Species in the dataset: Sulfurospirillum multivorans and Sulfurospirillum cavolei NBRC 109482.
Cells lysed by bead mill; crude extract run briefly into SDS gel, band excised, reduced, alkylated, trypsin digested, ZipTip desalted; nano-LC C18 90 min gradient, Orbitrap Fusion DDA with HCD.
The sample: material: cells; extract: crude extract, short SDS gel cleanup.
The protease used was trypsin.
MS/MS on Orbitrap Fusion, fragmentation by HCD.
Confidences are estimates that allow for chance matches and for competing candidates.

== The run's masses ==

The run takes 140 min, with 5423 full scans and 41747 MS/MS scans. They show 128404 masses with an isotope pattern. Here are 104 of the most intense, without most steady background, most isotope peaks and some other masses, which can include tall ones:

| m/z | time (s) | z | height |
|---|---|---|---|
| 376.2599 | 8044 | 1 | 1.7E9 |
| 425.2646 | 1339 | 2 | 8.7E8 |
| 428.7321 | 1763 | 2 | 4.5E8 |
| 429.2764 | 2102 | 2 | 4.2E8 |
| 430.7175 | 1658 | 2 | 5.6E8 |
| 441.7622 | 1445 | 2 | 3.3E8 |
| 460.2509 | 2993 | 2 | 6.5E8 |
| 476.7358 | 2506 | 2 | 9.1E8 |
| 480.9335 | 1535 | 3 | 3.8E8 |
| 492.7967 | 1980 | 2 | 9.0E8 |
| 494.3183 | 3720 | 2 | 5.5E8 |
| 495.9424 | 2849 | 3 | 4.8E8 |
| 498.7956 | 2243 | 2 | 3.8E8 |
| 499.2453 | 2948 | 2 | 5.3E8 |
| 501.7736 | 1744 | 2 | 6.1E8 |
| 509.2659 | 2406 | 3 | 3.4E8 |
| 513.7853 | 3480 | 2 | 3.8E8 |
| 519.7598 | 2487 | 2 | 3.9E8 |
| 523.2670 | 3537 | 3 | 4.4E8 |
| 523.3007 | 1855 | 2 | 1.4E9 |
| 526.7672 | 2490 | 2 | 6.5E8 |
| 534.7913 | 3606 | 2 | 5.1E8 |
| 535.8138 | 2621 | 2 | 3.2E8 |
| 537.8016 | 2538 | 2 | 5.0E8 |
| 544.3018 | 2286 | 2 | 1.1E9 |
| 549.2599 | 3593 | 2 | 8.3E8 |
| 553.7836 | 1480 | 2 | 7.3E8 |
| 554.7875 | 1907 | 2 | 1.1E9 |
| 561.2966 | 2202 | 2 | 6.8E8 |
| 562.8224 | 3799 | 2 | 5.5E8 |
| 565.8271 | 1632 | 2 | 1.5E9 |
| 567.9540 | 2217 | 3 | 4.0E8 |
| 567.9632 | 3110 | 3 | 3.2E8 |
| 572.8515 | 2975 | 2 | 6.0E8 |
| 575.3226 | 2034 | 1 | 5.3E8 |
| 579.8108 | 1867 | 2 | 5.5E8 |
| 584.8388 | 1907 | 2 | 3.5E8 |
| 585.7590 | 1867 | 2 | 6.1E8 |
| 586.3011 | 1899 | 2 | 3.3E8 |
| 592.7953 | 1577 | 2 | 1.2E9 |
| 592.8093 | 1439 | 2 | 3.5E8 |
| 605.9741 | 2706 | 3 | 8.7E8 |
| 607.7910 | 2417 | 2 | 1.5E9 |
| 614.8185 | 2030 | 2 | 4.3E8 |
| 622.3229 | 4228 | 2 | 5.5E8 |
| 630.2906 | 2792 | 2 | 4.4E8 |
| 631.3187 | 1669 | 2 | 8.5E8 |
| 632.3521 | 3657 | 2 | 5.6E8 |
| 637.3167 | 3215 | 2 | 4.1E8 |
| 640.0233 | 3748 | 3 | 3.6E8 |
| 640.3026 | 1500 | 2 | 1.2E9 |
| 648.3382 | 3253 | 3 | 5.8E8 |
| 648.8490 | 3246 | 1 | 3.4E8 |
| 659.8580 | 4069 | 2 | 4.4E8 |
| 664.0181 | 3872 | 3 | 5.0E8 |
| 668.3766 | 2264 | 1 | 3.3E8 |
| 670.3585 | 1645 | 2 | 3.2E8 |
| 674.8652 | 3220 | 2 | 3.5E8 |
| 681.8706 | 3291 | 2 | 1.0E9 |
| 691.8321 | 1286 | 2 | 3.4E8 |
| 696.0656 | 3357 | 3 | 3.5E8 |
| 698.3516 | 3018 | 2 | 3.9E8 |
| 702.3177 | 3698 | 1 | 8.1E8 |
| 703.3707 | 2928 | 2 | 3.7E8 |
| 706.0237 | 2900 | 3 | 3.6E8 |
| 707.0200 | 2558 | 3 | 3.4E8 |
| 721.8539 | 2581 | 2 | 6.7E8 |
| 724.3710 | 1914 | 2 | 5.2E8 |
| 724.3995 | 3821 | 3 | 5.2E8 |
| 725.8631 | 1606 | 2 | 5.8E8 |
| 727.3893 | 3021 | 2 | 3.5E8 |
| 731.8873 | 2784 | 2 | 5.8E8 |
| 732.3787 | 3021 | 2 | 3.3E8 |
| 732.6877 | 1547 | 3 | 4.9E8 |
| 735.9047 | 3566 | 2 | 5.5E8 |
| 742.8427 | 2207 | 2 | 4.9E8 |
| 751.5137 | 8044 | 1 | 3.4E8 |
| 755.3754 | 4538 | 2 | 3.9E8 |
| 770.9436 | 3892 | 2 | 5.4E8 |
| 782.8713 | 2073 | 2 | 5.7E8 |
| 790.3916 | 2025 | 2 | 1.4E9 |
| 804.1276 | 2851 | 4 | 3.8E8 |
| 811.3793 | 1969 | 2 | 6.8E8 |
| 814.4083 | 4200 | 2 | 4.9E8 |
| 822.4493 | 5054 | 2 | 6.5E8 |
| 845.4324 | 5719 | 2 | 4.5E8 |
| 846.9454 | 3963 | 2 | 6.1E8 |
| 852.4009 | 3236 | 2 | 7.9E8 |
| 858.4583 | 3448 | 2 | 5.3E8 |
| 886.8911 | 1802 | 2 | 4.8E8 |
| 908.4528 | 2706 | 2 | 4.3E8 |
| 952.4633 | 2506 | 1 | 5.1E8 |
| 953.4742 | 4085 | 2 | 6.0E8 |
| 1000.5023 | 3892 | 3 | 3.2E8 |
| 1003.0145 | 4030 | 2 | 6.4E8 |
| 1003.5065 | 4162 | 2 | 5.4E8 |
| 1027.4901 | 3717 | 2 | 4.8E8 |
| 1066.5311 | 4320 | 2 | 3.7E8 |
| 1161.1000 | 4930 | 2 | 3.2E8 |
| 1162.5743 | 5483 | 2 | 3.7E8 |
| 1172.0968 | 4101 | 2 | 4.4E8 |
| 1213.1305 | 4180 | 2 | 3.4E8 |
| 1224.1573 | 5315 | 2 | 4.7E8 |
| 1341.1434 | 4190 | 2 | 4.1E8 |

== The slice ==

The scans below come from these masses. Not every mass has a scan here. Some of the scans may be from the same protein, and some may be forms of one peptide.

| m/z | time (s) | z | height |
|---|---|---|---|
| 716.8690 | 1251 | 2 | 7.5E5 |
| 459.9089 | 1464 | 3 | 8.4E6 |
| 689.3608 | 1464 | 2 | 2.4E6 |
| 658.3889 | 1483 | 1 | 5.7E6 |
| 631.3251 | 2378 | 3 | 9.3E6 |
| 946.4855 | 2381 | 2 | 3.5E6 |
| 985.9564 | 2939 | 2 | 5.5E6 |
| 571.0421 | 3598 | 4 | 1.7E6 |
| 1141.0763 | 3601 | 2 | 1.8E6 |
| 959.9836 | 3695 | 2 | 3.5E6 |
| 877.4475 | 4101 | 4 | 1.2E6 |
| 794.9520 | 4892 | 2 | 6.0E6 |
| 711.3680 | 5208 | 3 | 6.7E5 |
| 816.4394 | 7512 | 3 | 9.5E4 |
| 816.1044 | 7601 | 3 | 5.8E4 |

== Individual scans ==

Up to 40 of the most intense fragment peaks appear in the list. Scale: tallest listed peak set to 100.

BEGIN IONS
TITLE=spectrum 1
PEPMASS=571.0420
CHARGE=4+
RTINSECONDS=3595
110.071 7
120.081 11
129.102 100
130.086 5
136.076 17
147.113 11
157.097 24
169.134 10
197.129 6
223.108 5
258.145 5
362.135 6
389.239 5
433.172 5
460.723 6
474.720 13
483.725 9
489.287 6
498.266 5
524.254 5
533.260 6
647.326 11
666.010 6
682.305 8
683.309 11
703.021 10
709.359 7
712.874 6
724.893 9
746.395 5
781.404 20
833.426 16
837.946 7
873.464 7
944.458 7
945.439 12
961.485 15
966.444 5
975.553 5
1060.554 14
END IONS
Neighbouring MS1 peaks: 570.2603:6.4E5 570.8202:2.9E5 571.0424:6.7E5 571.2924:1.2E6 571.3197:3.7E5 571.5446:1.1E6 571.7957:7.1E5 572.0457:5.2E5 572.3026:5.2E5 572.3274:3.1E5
Rank 1: GVESYAIHGAHVVQSVEELEK
Confidence: 99%
Protein: 4-hydroxy-3-methylbut-2-enyl diphosphate reductase (ispH, A0AA86AJV7)
What each peak is: y1 +K at 147.113, y3 +LE at 389.239, y5 +EE at 647.326, y6 +V at 746.395, y7 +S at 833.426, y8 +Q at 961.485, y9 +V at 1060.554, y13²⁺ at 712.874, y14²⁺ +H at 781.404, y15²⁺ +I at 837.946, y16²⁺ +A at 873.464, y18³⁺ +SY at 666.010, b2 +GV at 157.097, y1-NH3 at 130.086, y8-NH3 at 944.458, a2 at 129.102, a3 at 258.145, Imm-H at 110.071, Imm-Y at 136.076

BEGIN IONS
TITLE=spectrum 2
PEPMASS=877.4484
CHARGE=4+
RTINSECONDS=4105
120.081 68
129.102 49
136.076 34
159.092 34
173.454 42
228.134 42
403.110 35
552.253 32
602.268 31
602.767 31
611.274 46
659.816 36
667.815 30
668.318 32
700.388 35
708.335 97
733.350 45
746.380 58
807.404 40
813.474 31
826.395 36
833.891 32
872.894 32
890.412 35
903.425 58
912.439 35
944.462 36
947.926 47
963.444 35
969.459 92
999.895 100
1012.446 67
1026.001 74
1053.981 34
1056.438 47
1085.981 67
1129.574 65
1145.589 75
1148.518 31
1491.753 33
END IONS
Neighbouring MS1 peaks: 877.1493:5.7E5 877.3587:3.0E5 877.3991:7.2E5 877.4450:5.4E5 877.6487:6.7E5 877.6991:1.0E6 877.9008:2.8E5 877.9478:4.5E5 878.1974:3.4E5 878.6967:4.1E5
Rank 1: KDLETLLNSDVQVINATC(cam)PYVTKPQEIC(cam)EK isolated at M+1
Confidence: 90%
Protein: 4-hydroxy-3-methylbut-2-enyl diphosphate reductase (ispH, A0AA86AJV7)
What each peak is: y7 at 903.425, y12 at 1491.753, y12²⁺ at 746.380, y13²⁺ +C(cam) at 826.395, y15²⁺ +AT at 912.439, y16²⁺ +N at 969.459, y17²⁺ +I at 1026.001, b6 at 700.388, b7 +L at 813.474, b10 +NSD at 1129.574, y1-H2O at 129.102, Imm-Y at 136.076

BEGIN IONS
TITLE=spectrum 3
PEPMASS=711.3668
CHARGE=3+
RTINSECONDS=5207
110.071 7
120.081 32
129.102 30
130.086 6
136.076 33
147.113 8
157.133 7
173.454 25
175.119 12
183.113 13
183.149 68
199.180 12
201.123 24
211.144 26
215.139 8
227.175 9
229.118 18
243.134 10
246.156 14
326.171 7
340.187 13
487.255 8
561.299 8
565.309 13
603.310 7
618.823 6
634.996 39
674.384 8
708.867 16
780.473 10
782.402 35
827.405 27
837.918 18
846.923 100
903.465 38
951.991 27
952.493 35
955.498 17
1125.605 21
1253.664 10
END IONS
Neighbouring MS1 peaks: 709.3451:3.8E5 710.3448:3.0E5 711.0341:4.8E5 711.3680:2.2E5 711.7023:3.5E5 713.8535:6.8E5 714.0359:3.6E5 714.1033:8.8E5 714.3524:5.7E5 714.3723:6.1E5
Rank 1: no reliable match

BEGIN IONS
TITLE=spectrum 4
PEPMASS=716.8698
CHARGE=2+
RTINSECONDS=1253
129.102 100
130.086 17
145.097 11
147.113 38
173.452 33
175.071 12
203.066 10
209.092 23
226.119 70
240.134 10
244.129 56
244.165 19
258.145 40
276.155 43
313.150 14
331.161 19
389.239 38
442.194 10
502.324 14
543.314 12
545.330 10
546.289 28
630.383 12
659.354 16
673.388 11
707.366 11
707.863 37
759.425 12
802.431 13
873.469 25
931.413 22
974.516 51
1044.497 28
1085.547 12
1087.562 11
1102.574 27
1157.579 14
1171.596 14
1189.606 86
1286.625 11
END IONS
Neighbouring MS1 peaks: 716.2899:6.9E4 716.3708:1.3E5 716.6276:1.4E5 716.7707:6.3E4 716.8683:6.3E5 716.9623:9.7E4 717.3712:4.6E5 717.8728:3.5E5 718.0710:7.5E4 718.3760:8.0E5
Rank 1: DKSQTNEQIIEK
Confidence: 99%
Protein: PHP/AAA ATPase domain-containing protein (SMUL_1512, A0AA86AND0)
What each peak is: y1 +K at 147.113, y2 +E at 276.155, y3 +I at 389.239, y4 +I at 502.324, y5 +Q at 630.383, y6 +E at 759.425, y7 +N at 873.469, y8 +T at 974.516, y9 +Q at 1102.574, y10 +S at 1189.606, y11²⁺ +K at 659.354, b2 +DK at 244.129, b3 +S at 331.161, b8 at 931.413, b9 +I at 1044.497, b10 +I at 1157.579, b11 +E at 1286.625, y1-H2O at 129.102, y1-NH3 at 130.086, y2-H2O at 258.145, y9-NH3 at 1085.547, y10-H2O at 1171.596, b2-H2O at 226.119, b3-H2O at 313.150, b4-NH3 at 442.194, prec-H2O²⁺ at 707.863

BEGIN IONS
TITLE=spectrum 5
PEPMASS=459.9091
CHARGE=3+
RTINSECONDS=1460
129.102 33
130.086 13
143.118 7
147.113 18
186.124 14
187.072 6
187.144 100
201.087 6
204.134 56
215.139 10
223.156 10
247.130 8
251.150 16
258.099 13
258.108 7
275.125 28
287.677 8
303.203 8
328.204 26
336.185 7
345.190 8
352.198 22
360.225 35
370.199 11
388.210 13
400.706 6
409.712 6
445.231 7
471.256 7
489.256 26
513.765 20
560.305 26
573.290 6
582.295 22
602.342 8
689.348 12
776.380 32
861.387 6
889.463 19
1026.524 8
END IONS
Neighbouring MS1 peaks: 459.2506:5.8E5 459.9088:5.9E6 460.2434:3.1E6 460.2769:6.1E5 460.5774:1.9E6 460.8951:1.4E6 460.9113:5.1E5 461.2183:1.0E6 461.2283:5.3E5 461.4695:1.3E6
Rank 1: TLHHISEAEGVGK
Confidence: 99%
Protein: 4-hydroxy-3-methylbut-2-enyl diphosphate reductase (ispH, A0AA86AJV7)
What each peak is: y1 +K at 147.113, y2 +G at 204.134, y3 +V at 303.203, y4 +G at 360.225, y6 +AE at 560.305, y7 +E at 689.348, y8 +S at 776.380, y10 +HI at 1026.524, y10²⁺ at 513.765, y11²⁺ +H at 582.295, b2 +TL at 215.139, b3 +H at 352.198, b4 +H at 489.256, b5 +I at 602.342, b6²⁺ +S at 345.190, b7²⁺ +E at 409.712, b8²⁺ +A at 445.231, y1-H2O at 129.102, y1-NH3 at 130.086, y2-H2O at 186.124, y5-H2O at 471.256, y11-H2O²⁺ at 573.290, b6-H2O²⁺ at 336.185, b7-H2O²⁺ at 400.706, a2 at 187.144, internal EG at 187.072, internal EA at 201.087, internal LH-CO at 223.156, internal HH-CO at 247.130, internal LH at 251.150, internal AEG at 258.108, internal HH at 275.125, internal LHH at 388.210

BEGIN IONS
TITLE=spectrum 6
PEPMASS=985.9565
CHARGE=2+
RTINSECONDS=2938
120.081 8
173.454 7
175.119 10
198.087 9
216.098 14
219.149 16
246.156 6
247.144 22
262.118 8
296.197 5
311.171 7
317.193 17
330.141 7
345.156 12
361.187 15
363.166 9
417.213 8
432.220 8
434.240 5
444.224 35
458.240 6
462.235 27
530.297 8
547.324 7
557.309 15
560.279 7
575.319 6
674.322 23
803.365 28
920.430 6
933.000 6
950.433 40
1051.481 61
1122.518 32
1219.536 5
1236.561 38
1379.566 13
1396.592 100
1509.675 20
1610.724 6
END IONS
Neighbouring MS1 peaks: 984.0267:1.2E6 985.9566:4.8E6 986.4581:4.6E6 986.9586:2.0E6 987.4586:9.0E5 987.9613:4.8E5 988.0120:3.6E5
Rank 1: VFNTIC(cam)NATFENQDAAR
Confidence: 99%
Protein: 4-hydroxy-3-methylbut-2-enyl diphosphate reductase (ispH, A0AA86AJV7)
What each peak is: y1 +R at 175.119, y2 +A at 246.156, y3 +A at 317.193, y4 +D at 432.220, y5 +Q at 560.279, y6 +N at 674.322, y7 +E at 803.365, y8 +F at 950.433, y9 +T at 1051.481, y10 +A at 1122.518, y11 +N at 1236.561, y12 +C(cam) at 1396.592, y13 +I at 1509.675, y14 +T at 1610.724, b2 +VF at 247.144, b3 +N at 361.187, b4 +T at 462.235, b5 +I at 575.319, b8 +C(cam)NA at 920.430, y11-NH3 at 1219.536, y12-NH3 at 1379.566, b4-H2O at 444.224, b5-H2O at 557.309, a2 at 219.149, a4 at 434.240, a5 at 547.324, internal NT-H2O at 198.087, internal NT at 216.098, internal FN at 262.118, internal FNT-H2O at 345.156, internal FNT at 363.166, Imm-F at 120.081

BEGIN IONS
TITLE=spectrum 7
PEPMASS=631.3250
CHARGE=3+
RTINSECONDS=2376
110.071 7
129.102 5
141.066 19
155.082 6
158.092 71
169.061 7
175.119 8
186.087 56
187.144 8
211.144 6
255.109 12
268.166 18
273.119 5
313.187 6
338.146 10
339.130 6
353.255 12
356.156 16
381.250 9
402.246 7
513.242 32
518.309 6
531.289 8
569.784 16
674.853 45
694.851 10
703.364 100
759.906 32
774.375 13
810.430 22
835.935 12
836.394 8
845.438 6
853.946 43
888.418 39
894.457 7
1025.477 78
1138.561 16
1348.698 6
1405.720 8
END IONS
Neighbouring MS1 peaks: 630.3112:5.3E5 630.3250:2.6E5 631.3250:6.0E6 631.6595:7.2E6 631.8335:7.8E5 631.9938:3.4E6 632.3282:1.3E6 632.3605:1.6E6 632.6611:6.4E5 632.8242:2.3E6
Rank 1: NASTIGPLIHNNEEINR
Confidence: 99%
Protein: 4-hydroxy-3-methylbut-2-enyl diphosphate reductase (ispH, A0AA86AJV7)
What each peak is: y1 +R at 175.119, y3 +IN at 402.246, y4 +E at 531.289, y6 +NE at 774.375, y7 +N at 888.418, y8 +H at 1025.477, y8²⁺ at 513.242, y9 +I at 1138.561, y9²⁺ at 569.784, y11 +PL at 1348.698, y11²⁺ at 674.853, y12 +G at 1405.720, y12²⁺ at 703.364, y13²⁺ +I at 759.906, y14²⁺ +T at 810.430, y15²⁺ +S at 853.946, b2 +NA at 186.087, b3 +S at 273.119, y12-NH3²⁺ at 694.851, y15-NH3²⁺ at 845.438, b2-NH3 at 169.061, b3-H2O at 255.109, b4-H2O at 356.156, a2 at 158.092, internal GP at 155.082, internal PL at 211.144, internal IGP at 268.166, internal IGPL at 381.250, Imm-H at 110.071

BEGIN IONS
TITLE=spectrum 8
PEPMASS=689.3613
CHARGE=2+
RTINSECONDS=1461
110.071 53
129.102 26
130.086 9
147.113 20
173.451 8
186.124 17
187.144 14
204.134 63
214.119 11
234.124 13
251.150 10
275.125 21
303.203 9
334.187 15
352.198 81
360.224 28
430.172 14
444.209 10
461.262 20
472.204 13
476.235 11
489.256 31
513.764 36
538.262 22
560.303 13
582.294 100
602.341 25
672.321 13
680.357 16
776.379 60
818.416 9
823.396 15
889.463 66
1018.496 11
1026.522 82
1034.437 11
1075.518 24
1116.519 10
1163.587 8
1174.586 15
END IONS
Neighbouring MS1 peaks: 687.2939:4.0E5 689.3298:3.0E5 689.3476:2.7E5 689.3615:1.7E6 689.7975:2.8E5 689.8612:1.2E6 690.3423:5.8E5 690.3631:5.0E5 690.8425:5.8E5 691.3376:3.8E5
The same neutral mass as scan 5, in a different charge state and at about the same time. The peaks in common include that scan's y2, y3, y4, y6, y8, y10, y10²⁺ and y11²⁺.
Rank 1: TLHHISEAEGVGK
Confidence: 99%
Protein: 4-hydroxy-3-methylbut-2-enyl diphosphate reductase (ispH, A0AA86AJV7)
What each peak is: y1 +K at 147.113, y2 +G at 204.134, y3 +V at 303.203, y4 +G at 360.224, y6 +AE at 560.303, y8 +SE at 776.379, y10 +HI at 1026.522, y10²⁺ at 513.764, y11 +H at 1163.587, y11²⁺ at 582.294, b3 +TLH at 352.198, b4 +H at 489.256, b5 +I at 602.341, b7 +SE at 818.416, b9 +AE at 1018.496, b10 +G at 1075.518, b10²⁺ at 538.262, b11 +V at 1174.586, y1-H2O at 129.102, y1-NH3 at 130.086, y2-H2O at 186.124, y7-NH3 at 672.321, b3-H2O at 334.187, a2 at 187.144, a4 at 461.262, prec-H2O²⁺ at 680.357, internal GVG at 214.119, internal LH at 251.150, internal HH at 275.125, Imm-H at 110.071

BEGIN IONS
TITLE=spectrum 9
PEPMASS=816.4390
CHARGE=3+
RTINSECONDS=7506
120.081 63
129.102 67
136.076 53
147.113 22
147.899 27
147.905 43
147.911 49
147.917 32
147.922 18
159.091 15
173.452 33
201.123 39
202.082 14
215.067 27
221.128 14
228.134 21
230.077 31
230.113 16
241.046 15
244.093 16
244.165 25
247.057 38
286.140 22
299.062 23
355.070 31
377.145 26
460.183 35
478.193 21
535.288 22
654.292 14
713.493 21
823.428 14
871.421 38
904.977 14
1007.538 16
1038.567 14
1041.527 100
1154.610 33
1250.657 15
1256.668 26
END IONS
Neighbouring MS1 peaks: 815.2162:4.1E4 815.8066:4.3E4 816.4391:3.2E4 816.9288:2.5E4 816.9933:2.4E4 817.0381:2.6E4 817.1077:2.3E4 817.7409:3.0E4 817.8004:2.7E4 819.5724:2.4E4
Rank 1: no peptide assigned

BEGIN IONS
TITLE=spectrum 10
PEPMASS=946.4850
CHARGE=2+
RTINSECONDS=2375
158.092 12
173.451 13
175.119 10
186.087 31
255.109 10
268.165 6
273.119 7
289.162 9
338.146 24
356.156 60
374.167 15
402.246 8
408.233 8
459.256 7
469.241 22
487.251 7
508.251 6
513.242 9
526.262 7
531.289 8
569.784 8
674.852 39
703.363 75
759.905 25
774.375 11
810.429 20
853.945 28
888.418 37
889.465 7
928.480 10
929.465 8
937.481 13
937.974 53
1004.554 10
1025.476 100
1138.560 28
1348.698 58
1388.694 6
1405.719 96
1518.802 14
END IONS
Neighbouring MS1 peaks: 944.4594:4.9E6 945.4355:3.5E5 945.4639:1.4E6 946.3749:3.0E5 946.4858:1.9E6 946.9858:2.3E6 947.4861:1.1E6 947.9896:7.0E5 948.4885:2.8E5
Same neutral mass as scan 7, in a different charge state and at about the same time. Shared peaks include scan 7's y9²⁺, y11, y11²⁺, y12, y12²⁺, y13²⁺, y14²⁺ and y15²⁺.
Rank 1: NASTIGPLIHNNEEINR
Confidence: 99%
Protein: 4-hydroxy-3-methylbut-2-enyl diphosphate reductase (ispH, A0AA86AJV7)
What each peak is: y1 +R at 175.119, y2 +N at 289.162, y3 +I at 402.246, y4 +E at 531.289, y6 +NE at 774.375, y7 +N at 888.418, y8 +H at 1025.476, y8²⁺ at 513.242, y9 +I at 1138.560, y9²⁺ at 569.784, y11 +PL at 1348.698, y11²⁺ at 674.852, y12 +G at 1405.719, y12²⁺ at 703.363, y13 +I at 1518.802, y13²⁺ at 759.905, y14²⁺ +T at 810.429, y15²⁺ +S at 853.945, y16²⁺ +A at 889.465, b2 +NA at 186.087, b3 +S at 273.119, b4 +T at 374.167, b5 +I at 487.251, b10 at 1004.554, y12-NH3 at 1388.694, b3-H2O at 255.109, b4-H2O at 356.156, b5-H2O at 469.241, b6-H2O at 526.262, a2 at 158.092, a5 at 459.256, prec-H2O²⁺ at 937.481, prec-NH3²⁺ at 937.974, internal IGP at 268.165

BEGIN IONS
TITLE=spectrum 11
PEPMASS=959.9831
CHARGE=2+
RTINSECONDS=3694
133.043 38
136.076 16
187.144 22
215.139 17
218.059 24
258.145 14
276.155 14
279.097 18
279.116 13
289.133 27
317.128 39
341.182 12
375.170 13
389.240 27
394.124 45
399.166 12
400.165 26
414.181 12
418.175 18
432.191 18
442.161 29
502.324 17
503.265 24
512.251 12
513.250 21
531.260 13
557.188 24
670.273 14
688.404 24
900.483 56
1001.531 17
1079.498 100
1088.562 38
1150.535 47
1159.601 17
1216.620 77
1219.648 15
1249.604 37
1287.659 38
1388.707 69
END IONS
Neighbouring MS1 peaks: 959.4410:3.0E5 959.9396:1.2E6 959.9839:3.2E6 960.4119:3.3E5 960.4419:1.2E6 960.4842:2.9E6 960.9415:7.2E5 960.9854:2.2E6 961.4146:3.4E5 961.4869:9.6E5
Rank 1: TLC(cam)GVTAGASTPDWIIEK
Confidence: 99%
Protein: 4-hydroxy-3-methylbut-2-enyl diphosphate reductase (ispH, A0AA86AJV7)
What each peak is: y2 +EK at 276.155, y3 +I at 389.240, y4 +I at 502.324, y5 +W at 688.404, y7 +PD at 900.483, y8 +T at 1001.531, y9 +S at 1088.562, y10 +A at 1159.601, y11 +G at 1216.620, y12 +A at 1287.659, y13 +T at 1388.707, b2 +TL at 215.139, b3 +C(cam) at 375.170, b4 +G at 432.191, b5 +V at 531.260, y2-H2O at 258.145, b4-H2O at 414.181, b5-H2O at 513.250, a2 at 187.144, a5 at 503.265, internal C(cam)G at 218.059, internal C(cam)GV at 317.128, internal PDW at 399.166, internal C(cam)GVT at 418.175, internal PDWI at 512.251, Imm-C(cam) at 133.043

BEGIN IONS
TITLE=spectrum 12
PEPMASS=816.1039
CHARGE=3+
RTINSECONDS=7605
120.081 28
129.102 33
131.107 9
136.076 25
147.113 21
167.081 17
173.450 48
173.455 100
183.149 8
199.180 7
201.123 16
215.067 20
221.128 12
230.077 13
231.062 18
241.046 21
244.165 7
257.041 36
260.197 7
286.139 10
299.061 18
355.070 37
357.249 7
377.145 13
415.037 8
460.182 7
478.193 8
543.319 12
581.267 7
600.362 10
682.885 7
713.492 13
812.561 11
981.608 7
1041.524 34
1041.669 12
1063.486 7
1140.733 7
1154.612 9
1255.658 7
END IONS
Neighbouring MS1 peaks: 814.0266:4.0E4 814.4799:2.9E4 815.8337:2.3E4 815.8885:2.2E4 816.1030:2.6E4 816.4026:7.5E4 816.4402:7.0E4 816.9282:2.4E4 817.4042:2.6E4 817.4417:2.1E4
Rank 1: SNHELFTYANEVTQVILNILK
Confidence: 90%
Protein: histidine kinase (SMUL_1137, A0AA86AMX4)
What each peak is: y1 +K at 147.113, y2 +L at 260.197, y4²⁺ +NI at 244.165, y6 +IL at 713.492, y6²⁺ at 357.249, y7 +V at 812.561, y9 +TQ at 1041.669, y10 +V at 1140.733, b5 at 581.267, b9 at 1063.486, y1-H2O at 129.102, internal YANE at 478.193, Imm-F at 120.081, Imm-Y at 136.076

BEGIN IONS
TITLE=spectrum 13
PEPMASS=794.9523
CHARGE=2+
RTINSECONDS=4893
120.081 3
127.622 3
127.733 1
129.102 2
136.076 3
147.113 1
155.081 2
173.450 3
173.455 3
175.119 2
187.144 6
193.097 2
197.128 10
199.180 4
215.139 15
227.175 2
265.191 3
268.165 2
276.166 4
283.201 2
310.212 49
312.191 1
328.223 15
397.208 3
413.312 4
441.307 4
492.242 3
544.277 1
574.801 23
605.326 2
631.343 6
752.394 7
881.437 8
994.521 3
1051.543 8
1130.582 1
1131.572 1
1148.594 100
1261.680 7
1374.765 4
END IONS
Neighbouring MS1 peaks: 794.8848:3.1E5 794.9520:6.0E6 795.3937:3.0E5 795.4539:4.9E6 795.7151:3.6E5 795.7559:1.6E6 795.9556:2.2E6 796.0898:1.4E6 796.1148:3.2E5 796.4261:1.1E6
Rank 1: ITILPGIEFLSETR
Confidence: 99%
Protein: PHP/AAA ATPase domain-containing protein (SMUL_1512, A0AA86AND0)
What each peak is: y1 +R at 175.119, y2 +T at 276.166, y4 +SE at 492.242, y5 +L at 605.326, y6 +F at 752.394, y7 +E at 881.437, y8 +I at 994.521, y9 +G at 1051.543, y10 +P at 1148.594, y10²⁺ at 574.801, y11 +L at 1261.680, y11²⁺ at 631.343, y12 +I at 1374.765, b2 +IT at 215.139, b3 +I at 328.223, b4 +L at 441.307, y10-H2O at 1130.582, y10-NH3 at 1131.572, b2-H2O at 197.128, b3-H2O at 310.212, a2 at 187.144, a4 at 413.312, internal PG at 155.081, internal IL-CO at 199.180, internal IL at 227.175, internal LPG at 268.165, internal PGIE at 397.208, internal PGIEF at 544.277, Imm-F at 120.081

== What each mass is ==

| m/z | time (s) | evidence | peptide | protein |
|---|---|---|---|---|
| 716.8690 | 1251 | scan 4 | DKSQTNEQIIEK | PHP/AAA ATPase domain-containing protein (A0AA86AND0) |
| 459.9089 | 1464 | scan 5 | TLHHISEAEGVGK | ispH |
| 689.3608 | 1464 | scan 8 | TLHHISEAEGVGK | ispH |
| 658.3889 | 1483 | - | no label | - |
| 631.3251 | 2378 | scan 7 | NASTIGPLIHNNEEINR | ispH |
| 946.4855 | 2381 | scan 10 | NASTIGPLIHNNEEINR | ispH |
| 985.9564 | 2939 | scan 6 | VFNTIC(cam)NATFENQDAAR | ispH |
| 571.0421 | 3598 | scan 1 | GVESYAIHGAHVVQSVEELEK | ispH |
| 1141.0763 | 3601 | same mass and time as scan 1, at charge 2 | GVESYAIHGAHVVQSVEELEK | ispH |
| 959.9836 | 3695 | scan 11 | TLC(cam)GVTAGASTPDWIIEK | ispH |
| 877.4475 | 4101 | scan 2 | KDLETLLNSDVQVINATC(cam)PYVTKPQEIC(cam)EK isolated at M+1 | ispH |
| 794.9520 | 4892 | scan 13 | ITILPGIEFLSETR | PHP/AAA ATPase domain-containing protein (A0AA86AND0) |
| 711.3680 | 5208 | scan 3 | no label | - |
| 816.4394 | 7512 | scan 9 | no label | - |
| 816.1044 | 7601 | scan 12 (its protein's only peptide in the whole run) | SNHELFTYANEVTQVILNILK | histidine kinase (A0AA86AMX4) (rests on one peptide) |

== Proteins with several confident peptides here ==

- Scans 1, 2, 5, 6, 7, 8, 10 and 11: 6 peptides of 4-hydroxy-3-methylbut-2-enyl diphosphate reductase (ispH, A0AA86AJV7). These scans cover residues 27-43, 52-64, 75-104, 125-145, 182-198 and 250-267 of its 277 residues.
- Scans 4 and 13: 2 peptides of PHP/AAA ATPase domain-containing protein (SMUL_1512, A0AA86AND0). These scans cover residues 27-38 and 71-84 of its 889 residues.